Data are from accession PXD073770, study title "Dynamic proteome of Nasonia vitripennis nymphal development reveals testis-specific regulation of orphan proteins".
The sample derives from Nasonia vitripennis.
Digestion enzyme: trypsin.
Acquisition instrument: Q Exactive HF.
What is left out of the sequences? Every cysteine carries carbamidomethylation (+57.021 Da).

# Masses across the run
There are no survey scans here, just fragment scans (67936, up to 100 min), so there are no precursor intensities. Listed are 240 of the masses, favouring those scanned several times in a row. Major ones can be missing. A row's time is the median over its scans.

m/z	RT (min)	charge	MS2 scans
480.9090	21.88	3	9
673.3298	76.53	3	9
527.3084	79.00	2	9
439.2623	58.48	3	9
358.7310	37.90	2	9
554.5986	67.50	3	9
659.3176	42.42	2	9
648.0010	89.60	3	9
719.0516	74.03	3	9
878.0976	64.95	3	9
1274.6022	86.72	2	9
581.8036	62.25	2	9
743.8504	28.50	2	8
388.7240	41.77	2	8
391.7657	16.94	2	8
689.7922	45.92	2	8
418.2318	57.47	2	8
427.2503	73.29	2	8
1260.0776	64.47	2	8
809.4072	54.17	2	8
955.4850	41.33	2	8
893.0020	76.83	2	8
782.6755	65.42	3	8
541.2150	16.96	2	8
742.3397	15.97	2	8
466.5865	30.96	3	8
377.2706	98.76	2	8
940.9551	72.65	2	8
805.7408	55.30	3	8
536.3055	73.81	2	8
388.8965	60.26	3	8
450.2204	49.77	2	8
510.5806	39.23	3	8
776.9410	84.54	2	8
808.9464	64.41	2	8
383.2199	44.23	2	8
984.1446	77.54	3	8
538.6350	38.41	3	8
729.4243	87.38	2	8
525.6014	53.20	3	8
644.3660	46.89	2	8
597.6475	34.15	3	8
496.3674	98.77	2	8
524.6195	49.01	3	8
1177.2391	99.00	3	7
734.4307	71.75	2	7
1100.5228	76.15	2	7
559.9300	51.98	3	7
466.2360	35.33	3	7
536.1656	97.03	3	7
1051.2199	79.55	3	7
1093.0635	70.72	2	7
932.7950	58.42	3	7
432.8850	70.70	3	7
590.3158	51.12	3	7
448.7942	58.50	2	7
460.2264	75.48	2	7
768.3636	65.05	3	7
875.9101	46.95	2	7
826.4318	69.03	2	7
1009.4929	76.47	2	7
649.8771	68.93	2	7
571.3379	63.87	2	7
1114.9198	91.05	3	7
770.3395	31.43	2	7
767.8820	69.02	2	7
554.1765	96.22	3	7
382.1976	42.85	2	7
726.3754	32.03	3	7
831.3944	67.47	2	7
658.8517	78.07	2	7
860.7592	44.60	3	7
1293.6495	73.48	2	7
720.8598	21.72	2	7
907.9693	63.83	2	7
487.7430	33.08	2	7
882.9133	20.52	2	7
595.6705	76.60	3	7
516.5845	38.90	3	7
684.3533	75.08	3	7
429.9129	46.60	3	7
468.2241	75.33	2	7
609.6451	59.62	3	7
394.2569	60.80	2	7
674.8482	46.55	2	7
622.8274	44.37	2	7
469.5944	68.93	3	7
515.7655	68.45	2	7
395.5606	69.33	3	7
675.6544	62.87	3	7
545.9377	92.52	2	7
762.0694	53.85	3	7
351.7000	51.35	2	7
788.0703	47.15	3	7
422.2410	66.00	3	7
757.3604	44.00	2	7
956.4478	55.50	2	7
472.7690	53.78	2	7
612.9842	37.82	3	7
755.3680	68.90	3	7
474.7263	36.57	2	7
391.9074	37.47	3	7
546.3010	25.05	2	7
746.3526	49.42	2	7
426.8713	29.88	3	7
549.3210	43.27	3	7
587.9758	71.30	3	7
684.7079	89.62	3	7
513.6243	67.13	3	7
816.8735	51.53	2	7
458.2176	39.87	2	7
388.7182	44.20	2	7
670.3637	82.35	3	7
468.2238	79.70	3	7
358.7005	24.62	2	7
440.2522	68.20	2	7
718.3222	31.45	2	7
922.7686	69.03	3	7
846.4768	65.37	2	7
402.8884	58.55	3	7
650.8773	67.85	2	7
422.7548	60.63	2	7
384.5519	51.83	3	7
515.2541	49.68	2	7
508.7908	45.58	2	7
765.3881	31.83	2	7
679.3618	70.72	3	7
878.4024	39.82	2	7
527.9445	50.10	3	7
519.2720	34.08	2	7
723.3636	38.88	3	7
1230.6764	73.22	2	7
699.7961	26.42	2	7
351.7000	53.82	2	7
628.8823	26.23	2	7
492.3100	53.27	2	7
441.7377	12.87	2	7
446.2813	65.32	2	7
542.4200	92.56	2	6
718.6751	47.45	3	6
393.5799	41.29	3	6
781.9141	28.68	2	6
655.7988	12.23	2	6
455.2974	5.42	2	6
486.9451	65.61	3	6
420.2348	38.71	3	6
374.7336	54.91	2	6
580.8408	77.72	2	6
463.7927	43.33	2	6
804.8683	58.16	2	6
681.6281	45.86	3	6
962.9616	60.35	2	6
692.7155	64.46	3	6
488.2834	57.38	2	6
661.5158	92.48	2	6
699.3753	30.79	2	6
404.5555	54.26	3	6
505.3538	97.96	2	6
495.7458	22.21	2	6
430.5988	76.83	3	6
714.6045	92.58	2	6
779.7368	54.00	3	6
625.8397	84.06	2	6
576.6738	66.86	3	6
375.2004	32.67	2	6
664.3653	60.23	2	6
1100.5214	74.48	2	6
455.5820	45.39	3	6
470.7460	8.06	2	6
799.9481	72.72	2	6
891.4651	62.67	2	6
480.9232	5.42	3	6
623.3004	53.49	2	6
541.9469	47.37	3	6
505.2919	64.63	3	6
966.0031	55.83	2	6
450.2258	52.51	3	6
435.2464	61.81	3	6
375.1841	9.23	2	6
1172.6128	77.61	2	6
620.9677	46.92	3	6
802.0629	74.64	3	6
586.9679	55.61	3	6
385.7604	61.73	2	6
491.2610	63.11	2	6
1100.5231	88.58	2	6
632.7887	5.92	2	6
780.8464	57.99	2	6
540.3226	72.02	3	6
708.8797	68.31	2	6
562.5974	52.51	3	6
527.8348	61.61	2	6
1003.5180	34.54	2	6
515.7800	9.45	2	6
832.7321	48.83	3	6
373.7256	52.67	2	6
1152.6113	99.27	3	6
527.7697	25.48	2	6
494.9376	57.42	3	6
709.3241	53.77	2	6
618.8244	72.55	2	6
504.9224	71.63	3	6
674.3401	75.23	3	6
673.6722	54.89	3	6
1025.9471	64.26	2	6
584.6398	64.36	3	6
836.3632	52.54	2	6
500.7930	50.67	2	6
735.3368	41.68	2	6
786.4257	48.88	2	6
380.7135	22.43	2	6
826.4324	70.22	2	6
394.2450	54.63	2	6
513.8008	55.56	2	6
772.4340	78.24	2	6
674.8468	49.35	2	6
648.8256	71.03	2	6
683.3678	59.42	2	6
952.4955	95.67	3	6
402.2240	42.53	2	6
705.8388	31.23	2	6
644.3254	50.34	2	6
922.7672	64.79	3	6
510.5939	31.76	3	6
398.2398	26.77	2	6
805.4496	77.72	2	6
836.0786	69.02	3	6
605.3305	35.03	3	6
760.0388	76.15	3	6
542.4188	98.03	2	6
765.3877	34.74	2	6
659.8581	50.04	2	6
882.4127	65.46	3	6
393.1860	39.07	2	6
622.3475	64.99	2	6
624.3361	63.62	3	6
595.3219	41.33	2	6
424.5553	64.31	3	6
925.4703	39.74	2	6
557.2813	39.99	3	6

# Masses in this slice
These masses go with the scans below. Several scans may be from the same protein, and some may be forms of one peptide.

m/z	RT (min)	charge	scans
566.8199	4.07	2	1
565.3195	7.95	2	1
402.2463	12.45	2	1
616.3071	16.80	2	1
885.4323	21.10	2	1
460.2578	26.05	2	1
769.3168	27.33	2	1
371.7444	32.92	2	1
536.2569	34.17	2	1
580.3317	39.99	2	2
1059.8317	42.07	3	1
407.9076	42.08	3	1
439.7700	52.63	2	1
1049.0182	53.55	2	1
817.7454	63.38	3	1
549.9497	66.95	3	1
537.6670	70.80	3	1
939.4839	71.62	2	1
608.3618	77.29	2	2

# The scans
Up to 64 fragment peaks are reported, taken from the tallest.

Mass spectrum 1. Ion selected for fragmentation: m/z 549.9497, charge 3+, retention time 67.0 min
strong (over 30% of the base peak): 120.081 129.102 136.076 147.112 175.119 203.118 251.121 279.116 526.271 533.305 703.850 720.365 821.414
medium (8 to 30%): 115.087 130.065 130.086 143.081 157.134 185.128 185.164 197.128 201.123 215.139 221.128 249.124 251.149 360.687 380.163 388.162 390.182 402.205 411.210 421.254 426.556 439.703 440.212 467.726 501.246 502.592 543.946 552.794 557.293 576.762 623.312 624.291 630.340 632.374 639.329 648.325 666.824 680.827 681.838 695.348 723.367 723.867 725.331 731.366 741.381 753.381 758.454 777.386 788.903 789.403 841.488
Candidate sequences: unassigned

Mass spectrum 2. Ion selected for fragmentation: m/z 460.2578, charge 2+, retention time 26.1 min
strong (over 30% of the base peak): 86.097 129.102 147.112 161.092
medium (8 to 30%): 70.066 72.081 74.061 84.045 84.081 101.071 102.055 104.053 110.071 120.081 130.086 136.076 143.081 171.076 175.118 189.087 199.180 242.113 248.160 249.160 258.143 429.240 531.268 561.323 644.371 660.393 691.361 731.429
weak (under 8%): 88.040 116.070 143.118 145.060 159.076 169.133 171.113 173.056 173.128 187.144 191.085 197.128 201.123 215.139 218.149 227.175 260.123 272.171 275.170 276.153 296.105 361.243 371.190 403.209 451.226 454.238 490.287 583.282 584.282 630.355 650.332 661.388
Candidate sequences:
#1 TSAVAEITK | 0.99
From: Amidase domain-containing protein (A0A7M7GF42)
Assigned peaks: immonium V 72.081; a1 74.061; immonium E-H2O 84.045; immonium K-NH3 84.081; immonium L/I 86.097; immonium E 102.055; y1-H2O 129.102; y1-NH3 130.086; int(AV-CO) 143.118; y1 147.112; int(SA) 159.076; a2 161.092; b2-H2O 171.076; int(AV) 171.113; int(IT-CO) 187.144; b2 189.087; int(IT-H2O) 197.128; int(IT) 215.139; b3-H2O 242.113; y2 248.160; int(SAV) 258.143; b3 260.123; y3 361.243; int(AVAE) 371.190; y4 490.287; y5 561.323; y6 660.393; y7 731.429

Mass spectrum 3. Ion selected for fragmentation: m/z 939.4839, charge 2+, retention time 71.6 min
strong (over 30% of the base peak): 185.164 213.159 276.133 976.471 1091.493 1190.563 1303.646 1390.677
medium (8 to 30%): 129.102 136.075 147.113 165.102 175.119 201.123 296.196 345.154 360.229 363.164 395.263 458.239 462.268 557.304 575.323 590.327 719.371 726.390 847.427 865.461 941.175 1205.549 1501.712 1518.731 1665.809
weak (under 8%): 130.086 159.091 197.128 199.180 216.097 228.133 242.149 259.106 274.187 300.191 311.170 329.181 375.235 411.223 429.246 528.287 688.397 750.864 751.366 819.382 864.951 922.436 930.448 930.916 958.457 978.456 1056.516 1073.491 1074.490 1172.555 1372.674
Candidate sequences:
#1 LVFQSLVDEQEQSTVR | 0.99
From: Uncharacterized protein (A0A7M7PY42)
Assigned peaks: y1 175.119; a2 185.164; int(SL) 201.123; b2 213.159; int(QS) 216.097; y2 274.187; int(FQ) 276.133; int(SLV) 300.191; int(QSL-H2O) 311.170; int(QSL) 329.181; int(FQS-H2O) 345.154; b3 360.229; int(FQS) 363.164; y3 375.235; y4 462.268; b5-H2O 557.304; b5 575.323; y5 590.327; b6 688.397; y6 719.371; y13-H2O++ 750.864; y13-NH3++ 751.366; y7 847.427; y8-H2O 958.457; y8 976.471; y9-H2O 1073.491; y9-H2O M+1 1074.490; y9 1091.493; y10-H2O 1172.555; y10 1190.563; y11 1303.646; y12-H2O 1372.674; y12 1390.677; y13-NH3 1501.712; y13 1518.731; y14 1665.809

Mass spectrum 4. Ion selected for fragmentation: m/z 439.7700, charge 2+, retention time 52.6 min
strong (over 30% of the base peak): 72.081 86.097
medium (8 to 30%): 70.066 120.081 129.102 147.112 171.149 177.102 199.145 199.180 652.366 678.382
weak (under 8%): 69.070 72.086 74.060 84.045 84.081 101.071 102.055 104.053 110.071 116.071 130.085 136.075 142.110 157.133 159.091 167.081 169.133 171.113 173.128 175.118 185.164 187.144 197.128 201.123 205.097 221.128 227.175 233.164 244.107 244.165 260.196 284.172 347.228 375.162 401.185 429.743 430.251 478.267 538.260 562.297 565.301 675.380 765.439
Candidate sequences:
#1 ILSGTFLK | 0.60
#2 another sequence or form | 0.40
From: Amidase domain-containing protein (A0A7M7GF42), if the peptide is right
Assigned peaks: immonium T 74.060; immonium K-NH3 84.081; immonium L/I 86.097; immonium F 120.081; y1-H2O 129.102; y1-NH3 130.085; y1 147.112; int(LS-CO) 173.128; a2 199.180; int(LS) 201.123; b2 227.175; y2 260.196; y6 652.366

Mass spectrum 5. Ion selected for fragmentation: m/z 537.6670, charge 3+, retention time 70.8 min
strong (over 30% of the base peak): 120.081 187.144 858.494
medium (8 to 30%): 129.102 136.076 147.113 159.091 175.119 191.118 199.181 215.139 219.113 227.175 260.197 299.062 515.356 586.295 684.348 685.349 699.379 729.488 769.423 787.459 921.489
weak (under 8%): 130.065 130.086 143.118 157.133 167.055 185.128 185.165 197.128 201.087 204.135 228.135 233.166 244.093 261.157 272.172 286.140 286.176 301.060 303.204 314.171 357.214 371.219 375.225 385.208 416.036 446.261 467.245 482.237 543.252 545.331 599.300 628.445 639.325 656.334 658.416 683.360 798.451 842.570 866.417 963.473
Candidate sequences:
#1 ILKGNNEITLAALLK | 0.99
From: Amidase domain-containing protein (A0A7M7GF42)
Assigned peaks: y1-H2O 129.102; y1-NH3 130.086; y1 147.113; y3++ 187.144; a2 199.181; b2 227.175; y2 260.197; int(TLAA) 357.214; y5 515.356; y6 628.445; y7 729.488; b7 769.423; y8 842.570
Likely also present: TIAEIVADIK (2+), giving b2 215.139; b3 286.176; y3 375.225; y4 446.261; y5 545.331; y6 658.416; y7 787.459; y8 858.494

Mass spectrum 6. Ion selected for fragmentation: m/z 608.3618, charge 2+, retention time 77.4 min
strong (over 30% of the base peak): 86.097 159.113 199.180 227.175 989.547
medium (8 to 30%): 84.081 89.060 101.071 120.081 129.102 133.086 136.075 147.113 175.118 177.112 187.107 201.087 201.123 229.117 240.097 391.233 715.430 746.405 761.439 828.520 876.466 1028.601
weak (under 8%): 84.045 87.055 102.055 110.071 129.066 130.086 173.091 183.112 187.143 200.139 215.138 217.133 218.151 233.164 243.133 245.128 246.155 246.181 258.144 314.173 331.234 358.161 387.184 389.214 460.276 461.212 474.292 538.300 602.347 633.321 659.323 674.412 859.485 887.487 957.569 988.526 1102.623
Candidate sequences:
#1 LLLDSTLELAK | 0.99
From: Amidase domain-containing protein (A0A7M7GF42)
Assigned peaks: immonium E-H2O 84.045; immonium K-NH3 84.081; immonium L/I 86.097; immonium E 102.055; y1-H2O 129.102; y1-NH3 130.086; y1 147.113; int(TL-CO) 187.143; a2 199.180; y2-H2O 200.139; y2-NH3 201.123; int(TL) 215.138; y2 218.151; b2 227.175; int(LE) 243.133; int(ELA) 314.173; y3 331.234; y4 460.276; y6 674.412; y7 761.439; y8 876.466; y9 989.547
Likely also present: DLEIISEELR (2+), giving y1 175.118; b2 229.117; b3 358.161; y5 633.321; y6 746.405; y7 859.485; y8 988.526

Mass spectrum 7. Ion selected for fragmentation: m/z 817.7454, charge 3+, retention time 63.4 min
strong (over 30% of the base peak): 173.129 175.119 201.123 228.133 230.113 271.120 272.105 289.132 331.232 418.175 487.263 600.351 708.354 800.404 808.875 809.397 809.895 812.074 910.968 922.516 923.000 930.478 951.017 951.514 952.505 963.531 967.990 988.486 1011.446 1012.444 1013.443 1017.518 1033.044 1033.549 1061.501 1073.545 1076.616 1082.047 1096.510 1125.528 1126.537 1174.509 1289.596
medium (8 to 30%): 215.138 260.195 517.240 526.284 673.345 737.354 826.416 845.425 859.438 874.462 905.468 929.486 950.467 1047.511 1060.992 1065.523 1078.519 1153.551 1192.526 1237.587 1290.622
Candidate sequences:
#1 CKEVNGLLNSVVEDRYEDAIK | 0.90
From: Amidase domain-containing protein (A0A7M7GF42)
Assigned peaks: y2 260.195; b2-H2O 271.120; b2-NH3 272.105; b2 289.132; y3 331.232; b3 418.175; b4 517.240; y16++ 910.968; y17++ 967.990; y18++ 1017.518; b18++ 1060.992; b18++ M+1 1061.501; y19++ 1082.047; b19++ 1096.510; y10 1237.587

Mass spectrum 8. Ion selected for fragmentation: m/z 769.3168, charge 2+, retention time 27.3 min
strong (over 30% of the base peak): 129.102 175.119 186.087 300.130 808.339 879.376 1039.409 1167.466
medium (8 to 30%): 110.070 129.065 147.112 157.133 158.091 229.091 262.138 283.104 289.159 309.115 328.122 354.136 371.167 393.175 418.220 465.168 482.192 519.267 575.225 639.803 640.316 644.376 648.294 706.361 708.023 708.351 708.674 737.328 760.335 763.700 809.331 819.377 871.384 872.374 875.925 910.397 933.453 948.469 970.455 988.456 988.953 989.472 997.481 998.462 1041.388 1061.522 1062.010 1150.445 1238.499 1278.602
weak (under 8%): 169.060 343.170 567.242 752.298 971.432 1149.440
Candidate sequences: unidentified

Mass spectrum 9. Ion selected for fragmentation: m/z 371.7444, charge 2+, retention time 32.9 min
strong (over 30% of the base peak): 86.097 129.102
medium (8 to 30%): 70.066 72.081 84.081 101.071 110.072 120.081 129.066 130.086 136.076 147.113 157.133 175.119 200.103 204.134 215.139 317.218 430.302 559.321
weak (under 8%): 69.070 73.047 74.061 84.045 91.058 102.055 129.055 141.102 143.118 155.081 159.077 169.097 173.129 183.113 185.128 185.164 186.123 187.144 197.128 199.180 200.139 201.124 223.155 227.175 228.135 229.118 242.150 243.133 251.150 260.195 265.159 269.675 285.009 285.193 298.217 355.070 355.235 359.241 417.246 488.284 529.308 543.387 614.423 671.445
Candidate sequences:
#1 AGAIIIGK | 0.99
From: Amidase domain-containing protein (A0A7M7GF42)
Assigned peaks: immonium K-NH3 84.081; immonium L/I 86.097; a2 101.071; b2 129.066; y1-H2O 129.102; y1-NH3 130.086; y1 147.113; y2-H2O 186.123; b3 200.103; y2 204.134; int(GAI) 242.150; y3 317.218; int(GAII) 355.235; y4 430.302; y5 543.387; y6 614.423; y7 671.445

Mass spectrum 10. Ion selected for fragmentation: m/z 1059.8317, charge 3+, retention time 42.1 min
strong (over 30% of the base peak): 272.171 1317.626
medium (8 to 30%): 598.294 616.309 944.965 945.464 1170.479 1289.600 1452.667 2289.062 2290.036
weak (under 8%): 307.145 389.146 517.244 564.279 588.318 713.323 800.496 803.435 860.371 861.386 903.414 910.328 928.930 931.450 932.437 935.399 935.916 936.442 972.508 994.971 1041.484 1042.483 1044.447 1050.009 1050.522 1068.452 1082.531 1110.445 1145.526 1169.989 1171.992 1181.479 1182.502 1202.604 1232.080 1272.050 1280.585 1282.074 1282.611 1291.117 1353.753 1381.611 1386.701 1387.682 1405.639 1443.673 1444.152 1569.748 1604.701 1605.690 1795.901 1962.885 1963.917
Candidate sequences: unassigned

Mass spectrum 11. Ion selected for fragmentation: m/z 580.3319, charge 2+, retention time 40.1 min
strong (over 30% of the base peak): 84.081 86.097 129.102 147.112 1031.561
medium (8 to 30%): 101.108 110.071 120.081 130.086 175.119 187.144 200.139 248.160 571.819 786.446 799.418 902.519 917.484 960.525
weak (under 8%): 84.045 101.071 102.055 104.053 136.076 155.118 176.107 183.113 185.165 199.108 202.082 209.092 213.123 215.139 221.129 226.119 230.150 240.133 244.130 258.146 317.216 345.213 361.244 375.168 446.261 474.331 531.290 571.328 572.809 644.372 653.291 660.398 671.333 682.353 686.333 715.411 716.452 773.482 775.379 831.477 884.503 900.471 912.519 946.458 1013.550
Candidate sequences:
#1 KAEDLELLTK | 0.99
From: Amidase domain-containing protein (A0A7M7GF42)
Assigned peaks: immonium E-H2O 84.045; immonium K-NH3 84.081; immonium L/I 86.097; a1 101.108; immonium E 102.055; y1-H2O 129.102; y1-NH3 130.086; y1 147.112; b2-NH3 183.113; b2 200.139; y2-H2O 230.150; y2 248.160; y3 361.244; y4 474.331; precursor-H2O++ 571.328; precursor-NH3++ 571.819; b6 686.333; y6 716.452; b7 799.418; y7 831.477; y8 960.525; b9 1013.550; y9 1031.561
Likely also present: KEELTLEGIK (2+), giving b2 258.146; y3 317.216; y4 446.261; b8 900.471; y8 902.519

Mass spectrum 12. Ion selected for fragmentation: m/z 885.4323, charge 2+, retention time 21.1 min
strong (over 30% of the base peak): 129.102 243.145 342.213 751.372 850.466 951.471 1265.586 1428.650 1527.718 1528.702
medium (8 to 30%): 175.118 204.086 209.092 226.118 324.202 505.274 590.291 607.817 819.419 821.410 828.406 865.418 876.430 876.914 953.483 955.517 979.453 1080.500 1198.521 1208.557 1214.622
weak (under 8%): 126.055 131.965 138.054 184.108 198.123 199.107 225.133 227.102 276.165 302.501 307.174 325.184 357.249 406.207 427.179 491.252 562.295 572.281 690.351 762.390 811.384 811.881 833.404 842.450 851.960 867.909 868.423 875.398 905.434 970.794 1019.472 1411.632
Candidate sequences:
#1 NKVYGQTNNPYNTTR | 0.99
From: Amidase domain-containing protein (A0A7M7GF42)
Assigned peaks: y1 175.118; b2-H2O 225.133; b2-NH3 226.118; b2 243.145; y2 276.165; b3-H2O 324.202; b3-NH3 325.184; b3 342.213; y4 491.252; b4 505.274; b5 562.295; b6 690.351; y6 751.372; y14-H2O++ 819.419; y14++ 828.406; y7 865.418; precursor-H2O++ 876.430; precursor-NH3++ 876.914; b8 905.434; y8 979.453; b9 1019.472; y9 1080.500; y10 1208.557; y11 1265.586; y12-NH3 1411.632; y12 1428.650; y13 1527.718

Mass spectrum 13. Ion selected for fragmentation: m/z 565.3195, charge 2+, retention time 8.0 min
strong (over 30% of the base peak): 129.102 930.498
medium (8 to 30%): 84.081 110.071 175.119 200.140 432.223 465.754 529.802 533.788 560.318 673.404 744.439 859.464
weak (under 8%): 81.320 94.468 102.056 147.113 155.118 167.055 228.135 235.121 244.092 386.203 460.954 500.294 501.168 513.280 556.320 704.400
Candidate sequences:
#1 AKADALKQER | 0.99
From: DnaJ homolog subfamily C member 2 (A0A7M7LLS8)
Assigned peaks: immonium K-NH3 84.081; immonium E 102.056; y1 175.119; b2 200.140; b4 386.203; y3 432.223; y8++ 465.754; y9++ 529.802; precursor-H2O++ 556.320; y4 560.318; y5 673.404; y6 744.439; y7 859.464; y8 930.498

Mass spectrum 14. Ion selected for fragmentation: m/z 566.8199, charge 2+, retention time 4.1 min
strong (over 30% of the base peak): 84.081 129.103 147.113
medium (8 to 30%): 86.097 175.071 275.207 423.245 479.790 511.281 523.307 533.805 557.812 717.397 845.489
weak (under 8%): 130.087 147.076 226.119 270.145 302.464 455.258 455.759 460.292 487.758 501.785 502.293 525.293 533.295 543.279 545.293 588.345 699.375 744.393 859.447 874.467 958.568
Candidate sequences:
#1 SSLKEQANKK | 0.99
From: DnaJ homolog subfamily C member 2 (A0A7M7LLS8)
Assigned peaks: immonium K-NH3 84.081; immonium L/I 86.097; y1-H2O 129.103; y1-NH3 130.087; a2 147.076; y1 147.113; b2 175.071; b3-H2O 270.145; y2 275.207; y7++ 423.245; y4 460.292; y8++ 479.790; y9++ 523.307; b5 545.293; precursor-H2O++ 557.812; y5 588.345; y6-H2O 699.375; y6 717.397; b7 744.393; y7 845.489; y8 958.568

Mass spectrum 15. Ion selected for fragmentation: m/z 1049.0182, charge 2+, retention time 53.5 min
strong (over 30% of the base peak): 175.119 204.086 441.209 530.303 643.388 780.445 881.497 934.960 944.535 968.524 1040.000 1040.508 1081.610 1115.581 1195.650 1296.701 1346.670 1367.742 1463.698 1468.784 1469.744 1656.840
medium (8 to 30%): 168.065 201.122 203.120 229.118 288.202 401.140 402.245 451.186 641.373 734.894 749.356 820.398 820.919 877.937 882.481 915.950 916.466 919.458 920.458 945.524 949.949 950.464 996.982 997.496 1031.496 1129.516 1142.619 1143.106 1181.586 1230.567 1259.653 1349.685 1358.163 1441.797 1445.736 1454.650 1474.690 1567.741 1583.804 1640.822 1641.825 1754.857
Candidate sequences:
#1 DINNGDTATNLSTHIQNLR | 0.99
From: Coiled-coil domain-containing protein 6 (A0A7M7Q5J5)
Assigned peaks: y1 175.119; a2 201.122; b2 229.118; y2 288.202; int(NNGD) 401.140; y3 402.245; y4 530.303; y5 643.388; y13++ 734.894; y6 780.445; y15++ 820.919; y16++ 877.937; y7 881.497; y17++ 934.960; y8 968.524; precursor-H2O++ 1040.000; precursor-NH3++ 1040.508; y9 1081.610; b11 1129.516; y10 1195.650; y11 1296.701; y12 1367.742; b14 1454.650; y13 1468.784; b15 1567.741; y14 1583.804; y15 1640.822; y15 M+1 1641.825; y16 1754.857

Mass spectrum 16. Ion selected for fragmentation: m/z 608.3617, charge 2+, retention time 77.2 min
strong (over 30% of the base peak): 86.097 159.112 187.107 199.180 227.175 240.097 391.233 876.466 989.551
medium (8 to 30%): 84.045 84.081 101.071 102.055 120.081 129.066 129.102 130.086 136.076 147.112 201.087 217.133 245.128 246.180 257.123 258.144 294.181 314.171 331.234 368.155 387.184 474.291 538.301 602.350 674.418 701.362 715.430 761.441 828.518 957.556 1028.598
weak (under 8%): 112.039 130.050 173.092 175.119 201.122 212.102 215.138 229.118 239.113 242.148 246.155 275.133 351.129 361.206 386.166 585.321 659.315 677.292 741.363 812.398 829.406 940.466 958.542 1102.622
Same precursor as scan 6 and at about the same time. Shared peaks include scan 6's b2, y1, y3, y7, y8 and y9.
Candidate sequences:
#1 LLLDSTLELAK | 0.99
From: Amidase domain-containing protein (A0A7M7GF42)
Assigned peaks: immonium E-H2O 84.045; immonium K-NH3 84.081; immonium L/I 86.097; immonium E 102.055; y1-H2O 129.102; y1-NH3 130.086; y1 147.112; a2 199.180; y2-NH3 201.122; b2 227.175; int(ELA) 314.171; y3 331.234; y7 761.441; y8 876.466; y9 989.551

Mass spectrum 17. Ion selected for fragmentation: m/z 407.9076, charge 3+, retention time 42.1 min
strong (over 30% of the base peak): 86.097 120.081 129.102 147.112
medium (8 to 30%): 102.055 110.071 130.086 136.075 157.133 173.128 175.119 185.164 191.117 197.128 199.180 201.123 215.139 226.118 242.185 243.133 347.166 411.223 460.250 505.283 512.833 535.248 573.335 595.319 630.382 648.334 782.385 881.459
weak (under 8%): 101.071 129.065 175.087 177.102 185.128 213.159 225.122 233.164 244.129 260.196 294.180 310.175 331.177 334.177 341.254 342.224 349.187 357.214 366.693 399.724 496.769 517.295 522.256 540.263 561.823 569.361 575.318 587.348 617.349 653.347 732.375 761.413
Candidate sequences:
#1 VLKVELETYK | 0.99
From: Coiled-coil domain-containing protein 6 (A0A7M7Q5J5)
Assigned peaks: immonium L/I 86.097; immonium E 102.055; y1-H2O 129.102; y1-NH3 130.086; immonium Y 136.075; y1 147.112; a2 185.164; b2 213.159; y2 310.175; b3 341.254; int(KVE) 357.214; y3 411.223; y8-NH3++ 496.769; y8++ 505.283; y4-H2O 522.256; y4 540.263; y9++ 561.823; b5 569.361; y5 653.347; y6 782.385; y7 881.459

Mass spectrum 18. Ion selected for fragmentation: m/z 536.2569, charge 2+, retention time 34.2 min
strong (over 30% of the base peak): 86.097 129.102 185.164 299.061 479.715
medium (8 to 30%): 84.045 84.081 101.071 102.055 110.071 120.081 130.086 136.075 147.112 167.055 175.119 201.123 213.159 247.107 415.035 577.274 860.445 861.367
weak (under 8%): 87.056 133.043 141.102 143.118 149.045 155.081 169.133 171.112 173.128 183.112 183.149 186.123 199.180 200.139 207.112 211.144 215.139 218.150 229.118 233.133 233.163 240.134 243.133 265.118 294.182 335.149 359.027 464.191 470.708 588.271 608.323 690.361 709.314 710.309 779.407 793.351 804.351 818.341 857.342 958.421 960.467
Candidate sequences:
#1 LPGSEYSYR | 0.99
From: Amidase domain-containing protein (A0A7M7GF42)
Assigned peaks: immonium E-H2O 84.045; immonium L/I 86.097; immonium E 102.055; immonium Y 136.075; y1 175.119; a2 183.149; b2 211.144; y8-H2O++ 470.708; y8++ 479.715; y4 588.271; y6 804.351; y7 861.367; y8 958.421

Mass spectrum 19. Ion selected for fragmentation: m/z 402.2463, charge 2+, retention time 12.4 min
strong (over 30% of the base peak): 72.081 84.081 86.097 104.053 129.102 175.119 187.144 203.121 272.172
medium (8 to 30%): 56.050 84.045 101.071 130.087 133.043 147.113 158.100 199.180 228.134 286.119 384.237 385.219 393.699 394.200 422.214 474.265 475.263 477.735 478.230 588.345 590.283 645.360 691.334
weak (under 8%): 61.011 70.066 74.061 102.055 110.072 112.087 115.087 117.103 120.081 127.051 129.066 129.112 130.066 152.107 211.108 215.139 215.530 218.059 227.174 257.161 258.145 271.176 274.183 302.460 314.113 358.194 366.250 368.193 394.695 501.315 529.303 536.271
Candidate sequences: no confident match

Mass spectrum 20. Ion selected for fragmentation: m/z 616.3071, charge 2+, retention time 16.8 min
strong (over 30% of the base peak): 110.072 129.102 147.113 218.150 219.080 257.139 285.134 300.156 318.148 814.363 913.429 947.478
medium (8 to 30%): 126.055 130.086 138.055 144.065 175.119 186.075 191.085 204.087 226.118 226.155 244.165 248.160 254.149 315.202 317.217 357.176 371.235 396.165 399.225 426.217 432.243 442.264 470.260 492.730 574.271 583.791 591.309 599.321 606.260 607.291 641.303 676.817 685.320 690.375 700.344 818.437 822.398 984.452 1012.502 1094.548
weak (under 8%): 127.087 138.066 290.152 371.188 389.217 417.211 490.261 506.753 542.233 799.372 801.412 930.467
Candidate sequences:
#1 HFEQVTGNATK | 0.99
From: Amidase domain-containing protein (A0A7M7GF42)
Assigned peaks: immonium H 110.072; y1-H2O 129.102; y1-NH3 130.086; y1 147.113; y2 248.160; a2 257.139; b2 285.134; int(EQV) 357.176; b3-H2O 396.165; y5 490.261; b9++ 492.730; b4 542.233; y6 591.309; b5 641.303; y7 690.375; b7 799.372; y8-NH3 801.412; y8 818.437; y9 947.478; b9 984.452; y10 1094.548
Likely also present: M(ox)AVVECVNHR (2+), giving y1 175.119; b2 219.080; b3 318.148; y3 426.217; y5 685.320; y6 814.363; y7 913.429; y8 1012.502

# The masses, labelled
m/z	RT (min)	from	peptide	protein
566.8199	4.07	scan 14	SSLKEQANKK	DnaJ homolog subfamily C member 2 (A0A7M7LLS8)
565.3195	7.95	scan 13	AKADALKQER	DnaJ homolog subfamily C member 2 (A0A7M7LLS8)
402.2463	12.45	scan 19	unknown	-
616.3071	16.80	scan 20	HFEQVTGNATK	Amidase domain-containing protein (A0A7M7GF42)
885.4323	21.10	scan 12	NKVYGQTNNPYNTTR	Amidase domain-containing protein (A0A7M7GF42)
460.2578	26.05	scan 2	TSAVAEITK	Amidase domain-containing protein (A0A7M7GF42)
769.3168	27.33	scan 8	unknown	-
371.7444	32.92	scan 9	AGAIIIGK	Amidase domain-containing protein (A0A7M7GF42)
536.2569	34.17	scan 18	LPGSEYSYR	Amidase domain-containing protein (A0A7M7GF42)
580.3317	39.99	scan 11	KAEDLELLTK	Amidase domain-containing protein (A0A7M7GF42)
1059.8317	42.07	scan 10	unknown	-
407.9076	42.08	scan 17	VLKVELETYK	Coiled-coil domain-containing protein 6 (A0A7M7Q5J5)
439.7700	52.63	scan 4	ILSGTFLK (uncertain)	Amidase domain-containing protein (A0A7M7GF42), if the peptide is right
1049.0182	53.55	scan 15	DINNGDTATNLSTHIQNLR	Coiled-coil domain-containing protein 6 (A0A7M7Q5J5)
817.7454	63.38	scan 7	CKEVNGLLNSVVEDRYEDAIK	Amidase domain-containing protein (A0A7M7GF42)
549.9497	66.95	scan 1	unknown	-
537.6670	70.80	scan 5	ILKGNNEITLAALLK	Amidase domain-containing protein (A0A7M7GF42)
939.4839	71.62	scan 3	LVFQSLVDEQEQSTVR	Uncharacterized protein (A0A7M7PY42)
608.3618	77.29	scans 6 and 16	LLLDSTLELAK	Amidase domain-containing protein (A0A7M7GF42)

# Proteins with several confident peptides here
- Scans 2, 5, 6, 7, 9, 11, 12, 16, 18 and 20: 9 peptides of Amidase domain-containing protein (A0A7M7GF42). These scans cover residues 74-84, 104-124, 192-199, 213-227, 301-310, 361-371, 374-382 and 406-429 of its 545 residues. Scan 4 may belong here too.
- Scans 13 and 14: 2 peptides of DnaJ homolog subfamily C member 2 (A0A7M7LLS8). These scans cover residues 332-341 and 507-516 of its 629 residues.
- Scans 15 and 17: 2 peptides of Coiled-coil domain-containing protein 6 (A0A7M7Q5J5). These scans cover residues 45-54 and 220-238 of its 424 residues.